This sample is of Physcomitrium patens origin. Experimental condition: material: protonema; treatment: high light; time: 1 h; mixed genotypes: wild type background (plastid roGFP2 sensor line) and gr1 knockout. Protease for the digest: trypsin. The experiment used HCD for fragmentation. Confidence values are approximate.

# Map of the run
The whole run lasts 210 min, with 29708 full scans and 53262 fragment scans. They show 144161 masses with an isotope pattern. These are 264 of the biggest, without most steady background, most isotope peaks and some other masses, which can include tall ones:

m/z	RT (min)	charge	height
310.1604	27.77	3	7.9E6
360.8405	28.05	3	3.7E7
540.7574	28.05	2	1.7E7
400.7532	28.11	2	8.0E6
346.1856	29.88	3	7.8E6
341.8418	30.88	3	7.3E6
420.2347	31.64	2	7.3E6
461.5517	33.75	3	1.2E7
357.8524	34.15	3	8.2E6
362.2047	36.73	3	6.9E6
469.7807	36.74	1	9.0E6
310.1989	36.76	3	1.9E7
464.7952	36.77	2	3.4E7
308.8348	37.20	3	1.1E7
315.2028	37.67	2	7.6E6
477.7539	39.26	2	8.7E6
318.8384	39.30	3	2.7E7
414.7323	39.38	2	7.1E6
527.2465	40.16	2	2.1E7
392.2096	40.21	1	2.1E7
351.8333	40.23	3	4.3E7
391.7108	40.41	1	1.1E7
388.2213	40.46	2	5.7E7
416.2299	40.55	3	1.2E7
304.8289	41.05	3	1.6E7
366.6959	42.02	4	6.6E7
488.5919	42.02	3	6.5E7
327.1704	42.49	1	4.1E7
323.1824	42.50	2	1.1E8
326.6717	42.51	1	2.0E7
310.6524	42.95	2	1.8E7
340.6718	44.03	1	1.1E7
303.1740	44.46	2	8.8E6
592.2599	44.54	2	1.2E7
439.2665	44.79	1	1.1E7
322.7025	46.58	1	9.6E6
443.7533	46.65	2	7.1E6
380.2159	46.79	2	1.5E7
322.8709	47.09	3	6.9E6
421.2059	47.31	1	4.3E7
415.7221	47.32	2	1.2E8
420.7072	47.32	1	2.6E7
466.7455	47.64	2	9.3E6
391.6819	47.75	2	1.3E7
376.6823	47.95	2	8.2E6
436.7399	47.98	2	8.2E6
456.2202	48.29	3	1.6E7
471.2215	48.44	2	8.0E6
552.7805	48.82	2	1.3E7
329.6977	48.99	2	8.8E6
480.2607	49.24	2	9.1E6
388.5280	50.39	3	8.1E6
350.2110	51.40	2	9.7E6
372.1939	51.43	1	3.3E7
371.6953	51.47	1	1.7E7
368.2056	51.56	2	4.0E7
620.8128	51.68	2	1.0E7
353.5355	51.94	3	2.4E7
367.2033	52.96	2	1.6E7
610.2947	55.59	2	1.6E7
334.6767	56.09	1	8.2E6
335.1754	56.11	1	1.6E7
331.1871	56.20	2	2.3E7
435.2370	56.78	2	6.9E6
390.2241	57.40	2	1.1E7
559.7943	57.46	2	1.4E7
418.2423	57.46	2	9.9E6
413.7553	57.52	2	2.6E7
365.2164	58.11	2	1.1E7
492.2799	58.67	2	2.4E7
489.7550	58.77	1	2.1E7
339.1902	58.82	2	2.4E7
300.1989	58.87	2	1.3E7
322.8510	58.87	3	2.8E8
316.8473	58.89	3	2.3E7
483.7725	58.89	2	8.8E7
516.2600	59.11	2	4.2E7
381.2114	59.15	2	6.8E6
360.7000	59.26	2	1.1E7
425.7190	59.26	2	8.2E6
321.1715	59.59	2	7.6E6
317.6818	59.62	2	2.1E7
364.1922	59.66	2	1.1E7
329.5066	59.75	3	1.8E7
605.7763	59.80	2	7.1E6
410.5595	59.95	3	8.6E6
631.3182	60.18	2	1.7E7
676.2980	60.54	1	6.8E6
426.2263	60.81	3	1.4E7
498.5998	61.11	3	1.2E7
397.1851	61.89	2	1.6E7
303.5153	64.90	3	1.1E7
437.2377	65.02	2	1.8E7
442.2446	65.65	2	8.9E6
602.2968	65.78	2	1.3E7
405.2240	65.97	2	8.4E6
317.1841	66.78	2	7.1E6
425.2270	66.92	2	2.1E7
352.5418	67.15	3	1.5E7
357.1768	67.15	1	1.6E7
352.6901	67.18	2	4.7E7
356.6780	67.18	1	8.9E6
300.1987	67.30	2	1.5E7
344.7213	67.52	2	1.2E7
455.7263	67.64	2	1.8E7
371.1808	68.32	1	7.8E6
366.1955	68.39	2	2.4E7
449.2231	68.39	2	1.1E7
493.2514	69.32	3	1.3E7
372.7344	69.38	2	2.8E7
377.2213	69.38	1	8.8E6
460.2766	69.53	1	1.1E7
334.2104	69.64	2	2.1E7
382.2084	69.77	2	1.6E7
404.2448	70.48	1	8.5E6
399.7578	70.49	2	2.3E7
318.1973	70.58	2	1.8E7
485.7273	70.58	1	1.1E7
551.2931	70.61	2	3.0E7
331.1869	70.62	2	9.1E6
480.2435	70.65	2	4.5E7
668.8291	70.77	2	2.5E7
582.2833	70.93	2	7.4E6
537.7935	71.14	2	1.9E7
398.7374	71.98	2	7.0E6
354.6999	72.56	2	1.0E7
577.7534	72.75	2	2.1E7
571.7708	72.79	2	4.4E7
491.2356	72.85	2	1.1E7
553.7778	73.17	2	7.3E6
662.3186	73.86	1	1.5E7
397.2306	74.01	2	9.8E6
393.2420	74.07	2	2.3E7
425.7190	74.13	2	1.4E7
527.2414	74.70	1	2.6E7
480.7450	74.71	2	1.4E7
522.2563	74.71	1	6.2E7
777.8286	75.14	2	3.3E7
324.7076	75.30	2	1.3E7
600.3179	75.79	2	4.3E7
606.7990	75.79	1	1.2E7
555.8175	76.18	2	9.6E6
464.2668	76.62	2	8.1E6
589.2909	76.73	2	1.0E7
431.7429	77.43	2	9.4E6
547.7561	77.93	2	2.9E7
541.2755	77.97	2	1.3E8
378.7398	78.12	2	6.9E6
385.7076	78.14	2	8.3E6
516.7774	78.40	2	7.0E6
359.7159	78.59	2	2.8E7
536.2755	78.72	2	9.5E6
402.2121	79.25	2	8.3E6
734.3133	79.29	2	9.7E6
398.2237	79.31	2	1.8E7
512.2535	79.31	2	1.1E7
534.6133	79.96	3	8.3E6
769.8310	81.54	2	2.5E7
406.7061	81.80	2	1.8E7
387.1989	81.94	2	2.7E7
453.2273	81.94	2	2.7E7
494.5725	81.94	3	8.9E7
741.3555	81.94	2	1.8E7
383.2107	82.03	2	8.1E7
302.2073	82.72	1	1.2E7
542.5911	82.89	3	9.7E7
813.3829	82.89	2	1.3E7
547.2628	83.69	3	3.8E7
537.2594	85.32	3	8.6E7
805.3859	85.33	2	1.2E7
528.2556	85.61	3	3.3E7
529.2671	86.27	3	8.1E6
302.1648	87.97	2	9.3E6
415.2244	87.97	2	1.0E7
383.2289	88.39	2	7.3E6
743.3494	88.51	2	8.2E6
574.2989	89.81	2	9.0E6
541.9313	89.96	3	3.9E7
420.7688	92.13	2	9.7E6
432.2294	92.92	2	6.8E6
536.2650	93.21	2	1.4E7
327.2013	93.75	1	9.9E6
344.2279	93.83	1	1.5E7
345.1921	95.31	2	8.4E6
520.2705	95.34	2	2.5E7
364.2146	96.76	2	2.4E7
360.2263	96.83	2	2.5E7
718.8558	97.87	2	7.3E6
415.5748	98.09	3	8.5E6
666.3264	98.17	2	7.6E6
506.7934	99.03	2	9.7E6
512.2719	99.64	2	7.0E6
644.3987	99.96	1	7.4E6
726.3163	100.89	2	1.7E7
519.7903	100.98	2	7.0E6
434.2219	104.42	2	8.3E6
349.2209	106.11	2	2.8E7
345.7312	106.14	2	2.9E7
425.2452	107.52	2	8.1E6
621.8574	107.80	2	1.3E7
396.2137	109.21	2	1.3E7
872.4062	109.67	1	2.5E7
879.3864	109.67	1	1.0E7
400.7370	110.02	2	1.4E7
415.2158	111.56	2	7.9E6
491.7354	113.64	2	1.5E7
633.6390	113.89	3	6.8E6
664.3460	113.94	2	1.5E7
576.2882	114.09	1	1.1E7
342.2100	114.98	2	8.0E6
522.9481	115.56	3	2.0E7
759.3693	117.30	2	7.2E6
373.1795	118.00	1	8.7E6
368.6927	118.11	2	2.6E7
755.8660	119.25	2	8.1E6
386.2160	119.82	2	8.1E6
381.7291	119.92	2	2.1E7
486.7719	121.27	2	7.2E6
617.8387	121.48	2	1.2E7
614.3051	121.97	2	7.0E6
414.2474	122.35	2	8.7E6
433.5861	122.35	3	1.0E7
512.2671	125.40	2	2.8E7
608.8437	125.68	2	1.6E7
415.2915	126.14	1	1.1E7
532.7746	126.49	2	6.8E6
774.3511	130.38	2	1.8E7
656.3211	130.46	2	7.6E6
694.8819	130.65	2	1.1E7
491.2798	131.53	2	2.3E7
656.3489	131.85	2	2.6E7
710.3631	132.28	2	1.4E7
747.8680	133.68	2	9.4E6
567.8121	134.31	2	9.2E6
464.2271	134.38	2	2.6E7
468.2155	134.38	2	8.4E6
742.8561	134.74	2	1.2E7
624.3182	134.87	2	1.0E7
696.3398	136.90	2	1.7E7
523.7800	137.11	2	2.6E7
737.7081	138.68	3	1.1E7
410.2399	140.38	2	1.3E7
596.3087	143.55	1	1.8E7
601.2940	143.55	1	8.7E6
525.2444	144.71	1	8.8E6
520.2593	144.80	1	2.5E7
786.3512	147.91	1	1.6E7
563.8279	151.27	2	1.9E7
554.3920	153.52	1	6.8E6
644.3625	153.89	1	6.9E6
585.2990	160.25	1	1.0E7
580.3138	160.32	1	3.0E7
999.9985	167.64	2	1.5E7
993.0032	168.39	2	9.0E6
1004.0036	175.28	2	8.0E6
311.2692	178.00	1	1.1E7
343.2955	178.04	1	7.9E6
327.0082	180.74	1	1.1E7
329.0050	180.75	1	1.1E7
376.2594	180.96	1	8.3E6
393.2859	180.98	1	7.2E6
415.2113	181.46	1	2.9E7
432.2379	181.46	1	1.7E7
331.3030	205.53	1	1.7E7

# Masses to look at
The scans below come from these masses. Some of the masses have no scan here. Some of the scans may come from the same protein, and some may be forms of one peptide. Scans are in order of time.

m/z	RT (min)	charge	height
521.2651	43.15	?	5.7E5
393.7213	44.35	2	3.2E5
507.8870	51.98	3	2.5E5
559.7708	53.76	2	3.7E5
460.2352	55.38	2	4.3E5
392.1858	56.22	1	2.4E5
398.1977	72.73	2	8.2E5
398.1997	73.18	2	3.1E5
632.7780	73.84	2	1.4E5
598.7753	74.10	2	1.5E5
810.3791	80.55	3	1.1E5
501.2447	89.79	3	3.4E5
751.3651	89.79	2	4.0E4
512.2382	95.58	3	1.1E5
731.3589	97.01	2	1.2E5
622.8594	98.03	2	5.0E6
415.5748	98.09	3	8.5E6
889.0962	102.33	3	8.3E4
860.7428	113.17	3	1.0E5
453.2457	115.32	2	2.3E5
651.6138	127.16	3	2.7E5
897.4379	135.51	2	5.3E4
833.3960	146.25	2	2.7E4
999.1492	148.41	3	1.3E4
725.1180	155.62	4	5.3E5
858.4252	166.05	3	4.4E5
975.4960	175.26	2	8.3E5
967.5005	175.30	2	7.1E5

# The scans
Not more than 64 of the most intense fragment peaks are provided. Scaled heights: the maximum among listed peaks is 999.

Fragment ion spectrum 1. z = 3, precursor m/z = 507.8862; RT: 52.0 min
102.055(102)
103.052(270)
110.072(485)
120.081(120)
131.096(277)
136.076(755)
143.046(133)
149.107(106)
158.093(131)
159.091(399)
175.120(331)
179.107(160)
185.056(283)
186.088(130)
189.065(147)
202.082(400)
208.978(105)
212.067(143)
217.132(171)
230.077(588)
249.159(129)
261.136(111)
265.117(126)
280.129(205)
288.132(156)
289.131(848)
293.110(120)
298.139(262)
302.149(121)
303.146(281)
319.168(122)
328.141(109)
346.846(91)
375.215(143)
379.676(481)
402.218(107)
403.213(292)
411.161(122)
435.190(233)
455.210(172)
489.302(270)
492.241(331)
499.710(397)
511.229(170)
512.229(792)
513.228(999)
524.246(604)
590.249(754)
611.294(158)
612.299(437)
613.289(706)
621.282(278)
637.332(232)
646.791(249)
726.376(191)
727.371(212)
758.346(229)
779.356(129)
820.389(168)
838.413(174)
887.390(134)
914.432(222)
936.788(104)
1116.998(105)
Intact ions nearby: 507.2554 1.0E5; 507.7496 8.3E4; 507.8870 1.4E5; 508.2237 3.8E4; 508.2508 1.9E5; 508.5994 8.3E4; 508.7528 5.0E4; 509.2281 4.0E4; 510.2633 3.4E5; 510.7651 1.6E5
Marked peaks: {"imm E": 102.055, "imm H": 110.072, "imm Y": 136.076, "y(1)-17": 158.093, "y(1)": 175.120, "a(2)": 202.082, "b(2)-18": 212.067, "b(2)": 230.077, "y(6)^2+": 379.676, "y(7)-18^2+": 435.190, "y(4)": 492.241, "y(8)-18^2+": 499.710, "y(9)^2+": 590.249, "y(5)": 621.282, "y(10)^2+": 646.791, "y(6)": 758.346, "y(7)": 887.390}
Best hit: DNIYEEHESTER (99%)
Source protein: Uncharacterized protein (LOC112273415, A0A7I4C2T0)

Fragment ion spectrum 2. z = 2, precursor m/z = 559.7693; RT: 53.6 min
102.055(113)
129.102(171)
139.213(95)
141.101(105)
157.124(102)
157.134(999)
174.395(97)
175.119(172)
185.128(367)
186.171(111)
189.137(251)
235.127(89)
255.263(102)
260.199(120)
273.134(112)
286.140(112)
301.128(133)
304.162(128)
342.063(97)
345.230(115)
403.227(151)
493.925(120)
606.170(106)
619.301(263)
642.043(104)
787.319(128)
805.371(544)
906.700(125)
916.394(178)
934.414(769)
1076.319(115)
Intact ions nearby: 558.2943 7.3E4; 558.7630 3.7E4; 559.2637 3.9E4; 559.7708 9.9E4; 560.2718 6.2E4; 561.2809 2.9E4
Marked peaks: {"imm E": 102.055, "a(2)": 157.134, "y(1)": 175.119, "b(2)": 185.128, "y(2)": 304.162, "y(3)": 403.227, "y(5)": 619.301, "y(7)": 805.371, "y(8)-18": 916.394, "y(8)": 934.414}
Best hit: AIEGESEVER (99%)
Source protein: Uncharacterized protein (LOC112273415, A0A7I4C2T0)

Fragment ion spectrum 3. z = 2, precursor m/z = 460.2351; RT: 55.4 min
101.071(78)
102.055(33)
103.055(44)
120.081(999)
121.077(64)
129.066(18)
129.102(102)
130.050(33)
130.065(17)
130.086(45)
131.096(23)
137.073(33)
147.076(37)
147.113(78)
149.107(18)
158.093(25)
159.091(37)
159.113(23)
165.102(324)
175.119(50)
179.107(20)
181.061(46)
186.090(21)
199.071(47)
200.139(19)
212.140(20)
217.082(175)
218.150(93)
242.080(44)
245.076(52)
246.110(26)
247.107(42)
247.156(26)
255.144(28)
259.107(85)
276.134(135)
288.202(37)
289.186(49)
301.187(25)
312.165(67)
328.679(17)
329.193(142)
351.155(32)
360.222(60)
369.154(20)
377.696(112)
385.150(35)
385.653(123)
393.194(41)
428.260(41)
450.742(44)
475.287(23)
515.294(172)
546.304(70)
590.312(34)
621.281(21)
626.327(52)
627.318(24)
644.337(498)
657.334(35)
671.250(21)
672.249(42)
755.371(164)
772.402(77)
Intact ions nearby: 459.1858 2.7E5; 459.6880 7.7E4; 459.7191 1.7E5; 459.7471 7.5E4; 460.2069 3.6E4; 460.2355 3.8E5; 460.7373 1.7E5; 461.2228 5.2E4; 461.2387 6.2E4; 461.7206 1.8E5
Marked peaks: {"imm Q": 101.071, "imm E": 102.055, "imm F": 120.081, "y(1)-17": 158.093, "y(1)": 175.119, "int. ES-18": 199.071, "int. ES": 217.082, "y(2)-17": 255.144, "b(2)-17": 259.107, "b(2)": 276.134, "y(3)-17": 312.165, "y(3)": 329.193, "y(7)-18^2+": 377.696, "y(4)": 428.260, "y(5)": 515.294, "y(6)-18": 626.327, "y(6)": 644.337, "y(7)-17": 755.371, "y(7)": 772.402}
Best hit: FQESVGPR (99%)
Source protein: Uncharacterized protein (LOC112273415, A0A7I4C2T0)

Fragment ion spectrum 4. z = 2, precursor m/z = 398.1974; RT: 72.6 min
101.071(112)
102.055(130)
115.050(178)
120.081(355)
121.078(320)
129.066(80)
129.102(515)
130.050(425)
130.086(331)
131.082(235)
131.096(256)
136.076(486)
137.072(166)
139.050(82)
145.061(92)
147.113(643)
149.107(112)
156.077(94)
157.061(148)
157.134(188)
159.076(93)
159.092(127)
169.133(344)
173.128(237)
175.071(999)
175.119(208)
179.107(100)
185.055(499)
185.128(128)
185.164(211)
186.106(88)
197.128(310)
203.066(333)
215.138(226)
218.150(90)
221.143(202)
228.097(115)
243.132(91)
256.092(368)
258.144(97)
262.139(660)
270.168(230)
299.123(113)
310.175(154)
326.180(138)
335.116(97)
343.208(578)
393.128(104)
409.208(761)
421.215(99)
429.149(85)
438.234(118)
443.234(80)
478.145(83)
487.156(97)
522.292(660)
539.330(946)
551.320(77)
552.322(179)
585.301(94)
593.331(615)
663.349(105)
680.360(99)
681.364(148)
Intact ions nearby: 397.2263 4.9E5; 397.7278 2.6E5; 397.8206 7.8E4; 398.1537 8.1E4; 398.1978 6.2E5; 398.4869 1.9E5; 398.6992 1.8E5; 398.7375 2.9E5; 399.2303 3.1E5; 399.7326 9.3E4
Marked peaks: {"imm F": 120.081, "y(1)-18": 129.102, "y(1)-17": 130.086, "y(1)": 147.113, "a(2)": 175.071, "b(2)-18": 185.055, "b(2)": 203.066, "b(3)-18": 256.092, "y(2)": 262.139, "y(3)": 409.208, "y(4)": 522.292, "y(5)": 593.331, "y(6)": 680.360}
Best hit: DSALFDK (99%)
Source protein: Carbonic anhydrase (LOC112286940, A0A7I4BP56)

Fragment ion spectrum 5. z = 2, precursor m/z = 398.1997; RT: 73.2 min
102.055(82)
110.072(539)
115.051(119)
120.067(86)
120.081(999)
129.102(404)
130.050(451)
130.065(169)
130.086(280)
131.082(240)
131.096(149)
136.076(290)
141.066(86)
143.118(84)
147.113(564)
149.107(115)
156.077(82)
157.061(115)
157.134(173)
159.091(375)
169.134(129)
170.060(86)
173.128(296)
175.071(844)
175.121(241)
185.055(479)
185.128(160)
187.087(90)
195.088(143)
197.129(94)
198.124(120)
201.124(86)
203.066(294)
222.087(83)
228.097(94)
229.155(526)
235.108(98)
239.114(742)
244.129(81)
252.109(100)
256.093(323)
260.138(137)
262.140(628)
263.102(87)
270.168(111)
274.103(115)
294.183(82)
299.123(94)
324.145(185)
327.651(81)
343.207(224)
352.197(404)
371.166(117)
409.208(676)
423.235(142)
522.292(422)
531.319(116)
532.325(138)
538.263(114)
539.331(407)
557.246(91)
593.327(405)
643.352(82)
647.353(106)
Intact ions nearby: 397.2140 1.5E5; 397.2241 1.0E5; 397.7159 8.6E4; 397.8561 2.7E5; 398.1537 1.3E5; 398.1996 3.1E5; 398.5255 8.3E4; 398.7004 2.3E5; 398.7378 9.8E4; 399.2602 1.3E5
Same precursor as scan 4. The peaks in common include that scan's b(2), y(1), y(2), y(3), y(4) and y(5).
Marked peaks: {"imm F": 120.081, "y(1)-18": 129.102, "y(1)-17": 130.086, "y(1)": 147.113, "a(2)": 175.071, "b(2)-18": 185.055, "b(2)": 203.066, "y(2)-18": 244.129, "b(3)-18": 256.093, "y(2)": 262.140, "b(3)": 274.103, "y(3)": 409.208, "y(4)": 522.292, "y(5)": 593.327}
Best hit: DSALFDK (99%)
Source protein: Carbonic anhydrase (LOC112286940, A0A7I4BP56)

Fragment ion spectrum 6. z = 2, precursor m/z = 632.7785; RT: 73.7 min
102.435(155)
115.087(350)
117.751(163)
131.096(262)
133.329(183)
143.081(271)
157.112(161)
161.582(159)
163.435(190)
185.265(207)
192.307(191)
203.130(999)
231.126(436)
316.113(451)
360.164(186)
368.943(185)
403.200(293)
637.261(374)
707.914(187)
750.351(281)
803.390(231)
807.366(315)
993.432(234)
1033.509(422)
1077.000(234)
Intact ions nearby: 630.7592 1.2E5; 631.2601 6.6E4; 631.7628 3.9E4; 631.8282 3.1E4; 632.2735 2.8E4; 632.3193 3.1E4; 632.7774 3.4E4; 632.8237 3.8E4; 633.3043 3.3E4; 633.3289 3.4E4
Marked peaks: {"a(2)": 115.087, "b(2)": 143.081, "int. AED": 316.113, "y(5)": 637.261, "y(6)": 750.351, "y(7)": 807.366, "y(9)": 993.432}
Best hit: AAEDAGLMDESR (90%)
Source protein: Uncharacterized protein (LOC112273415, A0A7I4C2T0)

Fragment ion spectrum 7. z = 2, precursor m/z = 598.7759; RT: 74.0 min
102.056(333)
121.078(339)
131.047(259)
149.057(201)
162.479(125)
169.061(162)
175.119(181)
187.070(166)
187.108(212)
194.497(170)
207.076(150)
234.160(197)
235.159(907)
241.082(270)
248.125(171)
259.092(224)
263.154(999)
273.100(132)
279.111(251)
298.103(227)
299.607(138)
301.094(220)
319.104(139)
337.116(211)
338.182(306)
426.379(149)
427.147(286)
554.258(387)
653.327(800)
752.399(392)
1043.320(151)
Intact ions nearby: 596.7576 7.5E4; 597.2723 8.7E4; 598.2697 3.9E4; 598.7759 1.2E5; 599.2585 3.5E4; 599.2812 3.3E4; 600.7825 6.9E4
Marked peaks: {"a(1)": 102.056, "b(2)-18": 169.061, "y(1)": 175.119, "b(2)": 187.070, "b(3)-18": 298.103, "y(2)": 338.182, "b(4)-18": 427.147, "y(4)": 554.258, "y(5)": 653.327, "y(6)": 752.399}
Best hit: EGEEVVSEYR (99%)
Source protein: Uncharacterized protein (LOC112273415, A0A7I4C2T0)

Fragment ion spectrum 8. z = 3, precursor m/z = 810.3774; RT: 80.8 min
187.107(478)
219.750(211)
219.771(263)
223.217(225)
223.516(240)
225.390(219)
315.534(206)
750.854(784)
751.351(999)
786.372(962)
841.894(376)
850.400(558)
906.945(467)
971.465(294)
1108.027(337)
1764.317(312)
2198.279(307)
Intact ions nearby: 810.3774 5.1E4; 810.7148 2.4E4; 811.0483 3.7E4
Marked peaks: {"a(2)": 187.107, "y(14)^2+": 750.854, "y(14)^2+ isotope": 751.351, "y(15)^2+": 786.372, "y(16)-17^2+": 841.894, "y(16)^2+": 850.400, "y(17)^2+": 906.945, "y(18)^2+": 971.465}
Best hit: DVSGEELQAPASEQRPASGSEER (90%)
Source protein: Uncharacterized protein (LOC112273415, A0A7I4C2T0)

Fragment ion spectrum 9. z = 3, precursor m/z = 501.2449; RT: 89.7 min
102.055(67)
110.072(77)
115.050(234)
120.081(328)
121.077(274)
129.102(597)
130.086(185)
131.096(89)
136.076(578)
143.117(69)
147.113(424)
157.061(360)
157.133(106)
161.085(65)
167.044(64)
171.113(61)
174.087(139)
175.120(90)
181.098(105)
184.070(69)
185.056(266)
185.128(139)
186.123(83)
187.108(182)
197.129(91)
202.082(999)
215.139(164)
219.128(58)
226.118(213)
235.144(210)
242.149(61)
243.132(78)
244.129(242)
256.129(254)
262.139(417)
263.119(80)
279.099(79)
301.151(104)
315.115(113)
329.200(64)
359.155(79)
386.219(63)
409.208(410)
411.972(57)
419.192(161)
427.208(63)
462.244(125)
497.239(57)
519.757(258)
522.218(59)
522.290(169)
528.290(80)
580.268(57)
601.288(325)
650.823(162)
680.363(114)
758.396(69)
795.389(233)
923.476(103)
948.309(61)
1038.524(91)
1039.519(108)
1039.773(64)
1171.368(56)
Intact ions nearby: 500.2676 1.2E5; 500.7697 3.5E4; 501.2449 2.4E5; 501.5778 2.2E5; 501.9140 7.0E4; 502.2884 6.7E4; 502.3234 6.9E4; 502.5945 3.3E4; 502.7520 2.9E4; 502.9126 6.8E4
Against scan 5, this peptide measures about 706.33 Da heavier. The peaks in common include that scan's y(1), y(2), y(3) and y(4).
Marked peaks: {"imm F": 120.081, "y(1)-18": 129.102, "y(1)-17": 130.086, "imm Y": 136.076, "y(1)": 147.113, "int. AL-28": 157.133, "a(2)": 174.087, "b(2)-18": 184.070, "b(2)-17": 185.056, "int. AL": 185.128, "b(2)": 202.082, "y(2)-18": 244.129, "y(2)": 262.139, "int. YD": 279.099, "b(3)": 301.151, "int. DKD": 359.155, "y(3)": 409.208, "y(8)^2+": 462.244, "y(9)^2+": 519.757, "int. YDKD": 522.218, "y(4)": 522.290, "y(10)^2+": 601.288, "y(11)^2+": 650.823, "y(6)": 680.363, "y(7)": 795.389, "y(8)": 923.476, "y(9)": 1038.524, "y(9) isotope": 1039.519}
Best hit: SNVYDKDSALFDK (99%)
Source protein: Carbonic anhydrase (LOC112286940, A0A7I4BP56)

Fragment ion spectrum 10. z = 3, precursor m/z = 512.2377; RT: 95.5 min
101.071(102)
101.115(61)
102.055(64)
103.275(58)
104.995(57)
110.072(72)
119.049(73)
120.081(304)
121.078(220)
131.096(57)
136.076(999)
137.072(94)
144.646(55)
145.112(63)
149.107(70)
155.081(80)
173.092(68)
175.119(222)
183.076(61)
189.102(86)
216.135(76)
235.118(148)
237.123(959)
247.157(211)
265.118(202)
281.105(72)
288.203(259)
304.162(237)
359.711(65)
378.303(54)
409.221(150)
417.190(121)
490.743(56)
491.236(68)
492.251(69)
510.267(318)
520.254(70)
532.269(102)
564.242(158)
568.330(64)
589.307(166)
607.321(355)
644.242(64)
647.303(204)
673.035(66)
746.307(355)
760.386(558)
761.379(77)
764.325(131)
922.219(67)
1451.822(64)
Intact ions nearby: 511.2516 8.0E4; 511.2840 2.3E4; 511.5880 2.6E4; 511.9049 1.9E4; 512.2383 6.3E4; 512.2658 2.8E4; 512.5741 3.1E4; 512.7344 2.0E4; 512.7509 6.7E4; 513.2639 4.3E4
Marked peaks: {"a(1)": 102.055, "imm H": 110.072, "imm F": 120.081, "imm Y": 136.076, "a(2)": 173.092, "y(1)": 175.119, "b(2)-18": 183.076, "int. PH": 235.118, "y(5)^2+": 304.162, "y(3)": 409.221, "b(4)-18": 417.190, "y(4)-18": 492.251, "y(4)": 510.267, "int. PHVDD": 564.242, "y(5)-18": 589.307, "y(5)": 607.321, "b(7)-18": 746.307, "b(7)": 764.325}
Best hit: EAPHVDDYPTFSR as its M+1 isotope (90%)
Source protein: Uncharacterized protein (LOC112273415, A0A7I4C2T0)

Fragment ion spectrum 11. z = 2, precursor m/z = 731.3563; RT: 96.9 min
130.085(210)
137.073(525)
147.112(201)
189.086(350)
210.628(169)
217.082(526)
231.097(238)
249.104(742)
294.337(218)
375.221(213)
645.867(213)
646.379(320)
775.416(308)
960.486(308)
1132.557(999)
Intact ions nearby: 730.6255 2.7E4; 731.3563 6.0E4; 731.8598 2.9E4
Marked peaks: {"y(1)-17": 130.085, "y(1)": 147.112, "a(2)": 189.086, "b(2)": 217.082, "y(3)": 375.221, "y(6)": 646.379, "y(7)": 775.416, "y(9)": 960.486, "y(11)": 1132.557}
Best hit: DTIGDNAEGTIVEK (99%)
Source protein: Uncharacterized protein (LOC112273415, A0A7I4C2T0)

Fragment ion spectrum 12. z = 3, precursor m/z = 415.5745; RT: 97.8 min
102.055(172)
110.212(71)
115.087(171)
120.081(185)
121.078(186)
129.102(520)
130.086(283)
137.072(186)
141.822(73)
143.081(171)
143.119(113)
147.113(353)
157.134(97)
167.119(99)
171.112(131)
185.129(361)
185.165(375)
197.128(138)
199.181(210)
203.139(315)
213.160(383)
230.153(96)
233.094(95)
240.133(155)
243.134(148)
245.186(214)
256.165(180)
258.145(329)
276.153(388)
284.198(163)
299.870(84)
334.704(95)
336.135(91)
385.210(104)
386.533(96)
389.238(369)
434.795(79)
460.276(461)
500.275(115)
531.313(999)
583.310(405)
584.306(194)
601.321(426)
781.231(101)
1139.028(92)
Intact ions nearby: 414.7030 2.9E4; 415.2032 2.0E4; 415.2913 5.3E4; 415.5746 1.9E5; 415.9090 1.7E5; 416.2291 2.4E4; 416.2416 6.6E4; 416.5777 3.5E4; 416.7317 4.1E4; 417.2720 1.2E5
Marked peaks: {"imm E": 102.055, "int. AA-28": 115.087, "y(1)-18": 129.102, "y(1)-17": 130.086, "int. AA": 143.081, "y(1)": 147.113, "int. IA-28": 157.134, "int. IA": 185.129, "int. LE": 243.134, "int. IAA": 256.165, "y(2)-18": 258.145, "y(2)": 276.153, "int. AALE": 385.210, "y(3)": 389.238, "y(4)": 460.276, "b(4)": 500.275, "y(5)": 531.313, "b(5)-18": 583.310, "b(5)": 601.321}
Best hit: KLEETIAALEK (99%)
Source protein: Carbonic anhydrase (LOC112286940, A0A7I4BP56)

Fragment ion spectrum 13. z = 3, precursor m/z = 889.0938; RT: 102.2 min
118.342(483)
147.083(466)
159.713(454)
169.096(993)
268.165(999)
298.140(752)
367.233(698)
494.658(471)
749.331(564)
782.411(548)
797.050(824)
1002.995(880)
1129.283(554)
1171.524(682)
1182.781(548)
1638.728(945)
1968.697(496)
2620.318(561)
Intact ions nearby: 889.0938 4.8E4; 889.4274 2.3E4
Marked peaks: {"int. PAV": 268.165, "int. PAE": 298.140, "int. PAVV": 367.233, "y(7)": 749.331, "y(24)^3+": 797.050, "y(20)^2+": 1002.995, "y(11)": 1171.524, "y(16)": 1638.728}
Best hit: SSTPAESPAVVPVAEAPSHTPTSDSDK as its M+1 isotope (60%)
Source protein: Carbonic anhydrase (LOC112286940, A0A7I4BP56), if the peptide is right

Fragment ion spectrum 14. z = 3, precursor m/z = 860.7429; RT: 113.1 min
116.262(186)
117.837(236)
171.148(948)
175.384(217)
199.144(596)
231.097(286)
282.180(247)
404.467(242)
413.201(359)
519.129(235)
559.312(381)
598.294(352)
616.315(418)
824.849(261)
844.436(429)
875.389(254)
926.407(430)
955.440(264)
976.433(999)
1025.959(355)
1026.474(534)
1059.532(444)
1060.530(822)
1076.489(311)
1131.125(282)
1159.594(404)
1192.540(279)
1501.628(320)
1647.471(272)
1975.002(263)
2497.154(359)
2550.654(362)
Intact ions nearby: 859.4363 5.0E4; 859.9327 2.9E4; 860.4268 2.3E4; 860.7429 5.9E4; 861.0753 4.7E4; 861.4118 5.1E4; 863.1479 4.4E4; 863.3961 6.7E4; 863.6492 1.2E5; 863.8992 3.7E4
Marked peaks: {"a(2)": 171.148, "b(2)": 199.144, "b(3)-18": 282.180, "y(14)^2+": 824.849, "y(15)^2+": 875.389, "y(8)": 955.440, "y(17)^2+": 976.433, "y(18)^2+": 1025.959, "y(19)^2+": 1076.489, "y(13)": 1501.628}
Best hit: VVTETVTTTFSDQTDEQHGDTIR (90%)
Source protein: Uncharacterized protein (LOC112273415, A0A7I4C2T0)

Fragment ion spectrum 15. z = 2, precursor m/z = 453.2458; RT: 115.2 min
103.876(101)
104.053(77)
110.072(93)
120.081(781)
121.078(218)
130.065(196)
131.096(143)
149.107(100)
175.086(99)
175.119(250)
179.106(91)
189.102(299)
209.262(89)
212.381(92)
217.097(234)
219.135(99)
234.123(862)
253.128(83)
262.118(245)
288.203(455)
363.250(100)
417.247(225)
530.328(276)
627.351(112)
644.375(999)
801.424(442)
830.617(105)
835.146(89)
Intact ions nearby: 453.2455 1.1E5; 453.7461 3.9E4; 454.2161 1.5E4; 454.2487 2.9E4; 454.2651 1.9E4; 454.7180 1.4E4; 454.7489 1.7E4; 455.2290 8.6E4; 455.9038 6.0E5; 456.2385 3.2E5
Marked peaks: {"imm F": 120.081, "y(1)": 175.119, "a(2)": 234.123, "b(2)": 262.118, "y(2)": 288.203, "y(3)": 417.247, "y(4)": 530.328, "y(5)-17": 627.351, "y(5)": 644.375}
Best hit: NFNLELR (99%)
Source protein: Uncharacterized protein (LOC112273415, A0A7I4C2T0)

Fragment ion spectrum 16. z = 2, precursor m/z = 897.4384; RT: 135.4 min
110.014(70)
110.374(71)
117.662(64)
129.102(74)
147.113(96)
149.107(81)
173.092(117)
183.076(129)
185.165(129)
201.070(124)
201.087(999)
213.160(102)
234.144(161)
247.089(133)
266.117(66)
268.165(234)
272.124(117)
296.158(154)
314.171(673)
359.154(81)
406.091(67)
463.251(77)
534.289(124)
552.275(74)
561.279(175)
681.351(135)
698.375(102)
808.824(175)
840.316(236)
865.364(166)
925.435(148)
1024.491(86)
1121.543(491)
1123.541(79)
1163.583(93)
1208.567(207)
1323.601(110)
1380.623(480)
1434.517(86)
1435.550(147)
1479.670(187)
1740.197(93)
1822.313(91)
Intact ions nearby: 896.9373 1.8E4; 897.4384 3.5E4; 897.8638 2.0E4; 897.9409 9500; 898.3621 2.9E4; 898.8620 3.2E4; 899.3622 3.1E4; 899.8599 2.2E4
Marked peaks: {"y(1)-18": 129.102, "y(1)": 147.113, "a(2)": 173.092, "b(2)-18": 183.076, "int. IV-28": 185.165, "b(2)": 201.087, "int. IV": 213.160, "y(2)": 234.144, "int. VGD": 272.124, "b(3)-18": 296.158, "b(3)": 314.171, "int. VGDS": 359.154, "y(4)": 463.251, "y(5)": 534.289, "y(10)-18^2+": 552.275, "y(10)^2+": 561.279, "y(6)": 681.351, "y(8)": 925.435, "y(9)": 1024.491, "y(10)": 1121.543, "y(11)": 1208.567, "y(12)": 1323.601, "y(13)": 1380.623, "y(14)": 1479.670}
Best hit: EAIVGDSPVEDFATQSK as its M+1 isotope (99%)
Source protein: Uncharacterized protein (LOC112273415, A0A7I4C2T0)

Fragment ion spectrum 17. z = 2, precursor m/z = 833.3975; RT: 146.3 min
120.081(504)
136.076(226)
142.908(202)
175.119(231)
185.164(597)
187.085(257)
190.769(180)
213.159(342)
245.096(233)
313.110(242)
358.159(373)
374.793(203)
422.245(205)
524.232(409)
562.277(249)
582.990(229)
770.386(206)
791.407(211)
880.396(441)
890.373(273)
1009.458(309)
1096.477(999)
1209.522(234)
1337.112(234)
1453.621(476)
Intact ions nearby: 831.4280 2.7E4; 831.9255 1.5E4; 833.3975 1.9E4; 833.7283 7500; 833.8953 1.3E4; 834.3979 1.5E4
Marked peaks: {"y(1)": 175.119, "a(2)": 185.164, "b(2)": 213.159, "int. LDE": 358.159, "y(4)": 524.232, "y(7)": 880.396, "y(8)": 1009.458, "y(9)": 1096.477, "y(12)": 1453.621}
Best hit: VLDELSENEISMMR (90%)
Source protein: Uncharacterized protein (LOC112273415, A0A7I4C2T0)

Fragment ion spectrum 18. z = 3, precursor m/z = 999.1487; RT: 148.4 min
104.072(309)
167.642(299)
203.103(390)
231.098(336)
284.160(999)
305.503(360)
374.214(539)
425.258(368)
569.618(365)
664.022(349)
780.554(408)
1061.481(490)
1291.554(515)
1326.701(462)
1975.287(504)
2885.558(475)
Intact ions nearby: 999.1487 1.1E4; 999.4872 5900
Marked peaks: {"b(2)": 203.103, "int. ET": 231.098, "b(3)-18": 284.160, "y(3)": 374.214, "y(9)": 1061.481, "y(11)": 1291.554}
Best hit: TTVISSVDKWETEVQTEEENSEVQAR as its M+1 isotope (60%)
Source protein: Uncharacterized protein (LOC112273415, A0A7I4C2T0), if the peptide is right

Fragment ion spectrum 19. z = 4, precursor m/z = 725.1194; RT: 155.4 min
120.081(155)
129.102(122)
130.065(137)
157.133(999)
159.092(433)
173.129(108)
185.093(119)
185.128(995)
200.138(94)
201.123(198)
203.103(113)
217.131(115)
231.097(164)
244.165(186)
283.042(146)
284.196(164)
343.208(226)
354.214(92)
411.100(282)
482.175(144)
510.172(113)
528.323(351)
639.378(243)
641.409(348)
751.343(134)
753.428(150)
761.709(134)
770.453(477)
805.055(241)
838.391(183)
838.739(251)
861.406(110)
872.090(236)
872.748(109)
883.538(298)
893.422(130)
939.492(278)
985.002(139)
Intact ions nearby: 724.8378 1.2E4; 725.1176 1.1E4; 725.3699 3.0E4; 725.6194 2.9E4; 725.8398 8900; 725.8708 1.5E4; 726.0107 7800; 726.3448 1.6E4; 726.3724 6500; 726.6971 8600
Marked peaks: {"imm F": 120.081, "a(2)": 157.133, "imm W": 159.092, "int. VT-28": 173.129, "int. TT-18": 185.093, "b(2)": 185.128, "int. VT": 201.123, "int. TT": 203.103, "int. TE": 231.097, "b(3)": 284.196, "y(3)": 343.208, "int. GKPA": 354.214, "y(5)": 528.323, "y(6)": 641.409, "y(7)-17": 753.428, "y(20)^3+": 761.709, "y(7)": 770.453, "y(23)^3+": 872.090, "y(8)": 883.538, "y(17)^2+": 985.002}
Best hit: ALVTTEEGQGSHDFIENWLEIGKPAR (90%)
Source protein: Carbonic anhydrase (LOC112286940, A0A7I4BP56)

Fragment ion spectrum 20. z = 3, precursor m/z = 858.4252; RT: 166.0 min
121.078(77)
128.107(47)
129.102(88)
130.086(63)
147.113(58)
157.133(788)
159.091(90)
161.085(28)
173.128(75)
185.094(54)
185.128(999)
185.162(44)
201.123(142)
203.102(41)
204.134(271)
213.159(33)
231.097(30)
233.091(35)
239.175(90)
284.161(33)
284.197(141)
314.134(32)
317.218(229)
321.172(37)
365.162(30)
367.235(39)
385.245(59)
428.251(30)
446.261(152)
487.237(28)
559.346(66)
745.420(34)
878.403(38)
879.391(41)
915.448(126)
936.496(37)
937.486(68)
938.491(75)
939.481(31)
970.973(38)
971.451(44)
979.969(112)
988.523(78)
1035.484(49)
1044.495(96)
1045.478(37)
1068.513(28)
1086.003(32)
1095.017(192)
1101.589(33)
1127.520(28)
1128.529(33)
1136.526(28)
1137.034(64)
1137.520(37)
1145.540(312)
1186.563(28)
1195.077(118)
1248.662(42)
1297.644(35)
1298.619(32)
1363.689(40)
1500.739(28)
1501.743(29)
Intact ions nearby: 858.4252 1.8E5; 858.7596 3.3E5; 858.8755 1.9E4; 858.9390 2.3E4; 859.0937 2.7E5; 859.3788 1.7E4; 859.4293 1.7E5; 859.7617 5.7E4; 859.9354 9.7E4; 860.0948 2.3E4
Compared with scan 19, this peptide measures about 324.19 Da lighter. Recurring here: scan 19's b(2) and b(3). Shifted by that mass: scan 19's y(5) to 204.134 (y(2) here), y(6) to 317.218 (y(3) here), y(7) to 446.261 (y(4) here), y(8) to 559.346 (y(5) here).
Marked peaks: {"y(1)-18": 129.102, "y(1)-17": 130.086, "y(1)": 147.113, "a(2)": 157.133, "imm W": 159.091, "int. VT-28": 173.128, "int. TT-18": 185.094, "b(2)": 185.128, "int. VT": 201.123, "int. TT": 203.102, "y(2)": 204.134, "int. LV": 213.159, "int. TE": 231.097, "b(3)": 284.197, "y(3)": 317.218, "b(4)-18": 367.235, "b(4)": 385.245, "y(4)-18": 428.251, "y(4)": 446.261, "y(5)": 559.346, "y(6)": 745.420, "y(16)^2+": 915.448, "y(17)-18^2+": 970.973, "y(17)-17^2+": 971.451, "y(17)^2+": 979.969, "y(8)": 988.523, "y(18)-18^2+": 1035.484, "y(18)^2+": 1044.495, "y(19)-18^2+": 1086.003, "y(19)^2+": 1095.017, "y(9)": 1101.589, "y(20)-18^2+": 1136.526, "y(20)-17^2+": 1137.034, "y(20)^2+": 1145.540, "y(21)-17^2+": 1186.563, "y(21)^2+": 1195.077, "y(10)": 1248.662, "y(11)": 1363.689, "y(12)": 1500.739, "y(12) isotope": 1501.743}
Best hit: ALVTTEEGQGSHDFIENWLEIGK (99%)
Source protein: Carbonic anhydrase (LOC112286940, A0A7I4BP56)

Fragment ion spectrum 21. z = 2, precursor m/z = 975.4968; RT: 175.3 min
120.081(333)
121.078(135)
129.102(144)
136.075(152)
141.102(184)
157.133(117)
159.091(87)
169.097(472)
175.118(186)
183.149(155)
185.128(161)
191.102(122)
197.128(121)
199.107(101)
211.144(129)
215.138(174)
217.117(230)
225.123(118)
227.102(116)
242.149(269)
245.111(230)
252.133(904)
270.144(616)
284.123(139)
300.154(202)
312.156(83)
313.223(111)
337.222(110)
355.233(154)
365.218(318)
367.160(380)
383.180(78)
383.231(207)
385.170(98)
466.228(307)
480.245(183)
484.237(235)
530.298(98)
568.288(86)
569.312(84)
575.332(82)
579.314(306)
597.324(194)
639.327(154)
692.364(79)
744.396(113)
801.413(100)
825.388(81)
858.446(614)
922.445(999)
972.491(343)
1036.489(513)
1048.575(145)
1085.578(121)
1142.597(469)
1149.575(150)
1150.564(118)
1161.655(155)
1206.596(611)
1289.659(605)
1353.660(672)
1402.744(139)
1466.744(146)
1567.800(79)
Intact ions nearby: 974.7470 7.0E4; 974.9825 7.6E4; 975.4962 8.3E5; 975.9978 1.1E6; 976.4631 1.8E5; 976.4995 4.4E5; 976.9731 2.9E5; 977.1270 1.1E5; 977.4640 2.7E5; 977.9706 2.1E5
Marked peaks: {"imm F": 120.081, "y(1)": 175.118, "int. PAT-18": 252.133, "int. PAT": 270.144, "int. DPA": 284.123, "b(3)": 312.156, "int. PATI": 383.231, "int. DPAT": 385.170, "b(5)-18": 466.228, "b(5)": 484.237, "int. PATIF": 530.298, "y(4)": 568.288, "y(5)-64": 575.332, "b(6)-18": 579.314, "b(6)": 597.324, "y(5)": 639.327, "b(7)": 744.396, "b(8)": 801.413, "y(7)": 825.388, "y(8)-64": 858.446, "y(8)": 922.445, "y(9)-64": 972.491, "y(9)": 1036.489, "y(10)-64": 1085.578, "y(11)-64": 1142.597, "y(10)": 1149.575, "y(11)": 1206.596, "y(12)-64": 1289.659, "y(12)": 1353.660, "y(13)-64": 1402.744, "y(13)": 1466.744, "y(14)": 1567.800}
Best hit: VDPATIFGLNPGEAFM(+15.99)VR (99%)
Source protein: Carbonic anhydrase (LOC112286940, A0A7I4BP56)

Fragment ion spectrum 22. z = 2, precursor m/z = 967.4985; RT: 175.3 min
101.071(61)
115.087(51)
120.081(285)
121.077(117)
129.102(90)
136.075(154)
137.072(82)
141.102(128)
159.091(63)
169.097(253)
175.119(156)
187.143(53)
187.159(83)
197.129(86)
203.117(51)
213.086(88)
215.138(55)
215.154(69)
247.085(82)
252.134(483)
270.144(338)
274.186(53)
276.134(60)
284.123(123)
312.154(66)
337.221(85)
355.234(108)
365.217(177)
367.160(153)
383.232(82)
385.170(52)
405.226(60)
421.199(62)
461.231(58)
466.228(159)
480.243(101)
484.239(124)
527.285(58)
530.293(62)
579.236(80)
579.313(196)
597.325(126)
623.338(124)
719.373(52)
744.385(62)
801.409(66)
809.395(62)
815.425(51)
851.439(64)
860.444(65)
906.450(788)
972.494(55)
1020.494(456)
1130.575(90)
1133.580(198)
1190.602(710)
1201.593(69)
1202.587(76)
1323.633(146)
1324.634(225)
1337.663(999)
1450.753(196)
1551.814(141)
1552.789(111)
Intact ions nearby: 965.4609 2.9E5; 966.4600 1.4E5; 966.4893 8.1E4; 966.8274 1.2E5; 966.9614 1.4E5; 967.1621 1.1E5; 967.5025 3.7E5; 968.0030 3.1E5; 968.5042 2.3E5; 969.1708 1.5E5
Compared with scan 21, this peptide measures about 16.00 Da lighter. Shared peaks include that scan's b(3), b(5), b(6), b(7), b(8) and y(1). Shifted by that mass: that scan's y(5) to 623.338, y(7) to 809.395, y(8) to 906.450, y(9) to 1020.494, y(10) to 1133.580.
Marked peaks: {"imm F": 120.081, "int. PA-28": 141.102, "int. PA": 169.097, "y(1)": 175.119, "int. TI-28": 187.143, "int. TI-18": 197.129, "int. DP": 213.086, "int. TI": 215.138, "int. PAT-18": 252.134, "int. PAT": 270.144, "y(2)": 274.186, "int. DPA": 284.123, "b(3)": 312.154, "int. DPAT": 385.170, "y(3)": 405.226, "b(5)-18": 466.228, "b(5)": 484.239, "int. PATIF": 530.293, "b(6)-18": 579.313, "b(6)": 597.325, "y(5)": 623.338, "b(7)": 744.385, "b(8)": 801.409, "y(7)": 809.395, "y(16)-18^2+": 851.439, "y(16)^2+": 860.444, "y(8)": 906.450, "y(9)": 1020.494, "y(10)": 1133.580, "y(11)": 1190.602, "y(12)": 1337.663, "y(13)": 1450.753, "y(14)": 1551.814}
Best hit: VDPATIFGLNPGEAFMVR (99%)
Source protein: Carbonic anhydrase (LOC112286940, A0A7I4BP56)

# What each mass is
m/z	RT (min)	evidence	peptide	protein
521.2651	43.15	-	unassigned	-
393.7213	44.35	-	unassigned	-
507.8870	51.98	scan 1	DNIYEEHESTER	Uncharacterized protein (A0A7I4C2T0)
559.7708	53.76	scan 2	AIEGESEVER	Uncharacterized protein (A0A7I4C2T0)
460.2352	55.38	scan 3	FQESVGPR	Uncharacterized protein (A0A7I4C2T0)
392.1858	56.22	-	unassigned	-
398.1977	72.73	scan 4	DSALFDK	Carbonic anhydrase (A0A7I4BP56)
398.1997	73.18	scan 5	DSALFDK	Carbonic anhydrase (A0A7I4BP56)
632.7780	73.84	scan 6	AAEDAGLMDESR	Uncharacterized protein (A0A7I4C2T0)
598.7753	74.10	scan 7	EGEEVVSEYR	Uncharacterized protein (A0A7I4C2T0)
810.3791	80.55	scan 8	DVSGEELQAPASEQRPASGSEER	Uncharacterized protein (A0A7I4C2T0)
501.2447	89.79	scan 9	SNVYDKDSALFDK	Carbonic anhydrase (A0A7I4BP56)
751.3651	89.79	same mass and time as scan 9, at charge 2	SNVYDKDSALFDK	Carbonic anhydrase (A0A7I4BP56)
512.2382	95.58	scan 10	EAPHVDDYPTFSR as its M+1 isotope	Uncharacterized protein (A0A7I4C2T0)
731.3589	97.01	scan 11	DTIGDNAEGTIVEK	Uncharacterized protein (A0A7I4C2T0)
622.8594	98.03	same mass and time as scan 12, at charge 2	KLEETIAALEK	Carbonic anhydrase (A0A7I4BP56)
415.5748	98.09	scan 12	KLEETIAALEK	Carbonic anhydrase (A0A7I4BP56)
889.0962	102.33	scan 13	SSTPAESPAVVPVAEAPSHTPTSDSDK as its M+1 isotope (uncertain)	Carbonic anhydrase (A0A7I4BP56), if the peptide is right
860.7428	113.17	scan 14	VVTETVTTTFSDQTDEQHGDTIR	Uncharacterized protein (A0A7I4C2T0)
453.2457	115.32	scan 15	NFNLELR	Uncharacterized protein (A0A7I4C2T0)
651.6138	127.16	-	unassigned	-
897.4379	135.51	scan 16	EAIVGDSPVEDFATQSK as its M+1 isotope	Uncharacterized protein (A0A7I4C2T0)
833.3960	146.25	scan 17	VLDELSENEISMMR	Uncharacterized protein (A0A7I4C2T0)
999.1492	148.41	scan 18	TTVISSVDKWETEVQTEEENSEVQAR as its M+1 isotope (uncertain)	Uncharacterized protein (A0A7I4C2T0), if the peptide is right
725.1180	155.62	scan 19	ALVTTEEGQGSHDFIENWLEIGKPAR	Carbonic anhydrase (A0A7I4BP56)
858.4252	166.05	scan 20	ALVTTEEGQGSHDFIENWLEIGK	Carbonic anhydrase (A0A7I4BP56)
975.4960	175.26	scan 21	VDPATIFGLNPGEAFM(+15.99)VR	Carbonic anhydrase (A0A7I4BP56)
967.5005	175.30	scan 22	VDPATIFGLNPGEAFMVR	Carbonic anhydrase (A0A7I4BP56)

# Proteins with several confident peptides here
- Scans 1, 2, 3, 6, 7, 8, 10, 11, 14, 15, 16 and 17: 12 peptides of Uncharacterized protein (LOC112273415, A0A7I4C2T0). These scans cover residues 90-99, 680-689, 746-759, 865-904, 985-996, 1301-1314, 1551-1573, 1596-1608, 1661-1667, 1846-1857 and 1925-1932 of its 2034 residues. Scan 18 may belong here too.
- Scans 4, 5, 9, 12, 19, 20, 21 and 22: 6 peptides of Carbonic anhydrase (LOC112286940, A0A7I4BP56). These scans cover residues 68-78, 102-114, 133-150 and 197-222 of its 297 residues. Scan 13 may belong here too.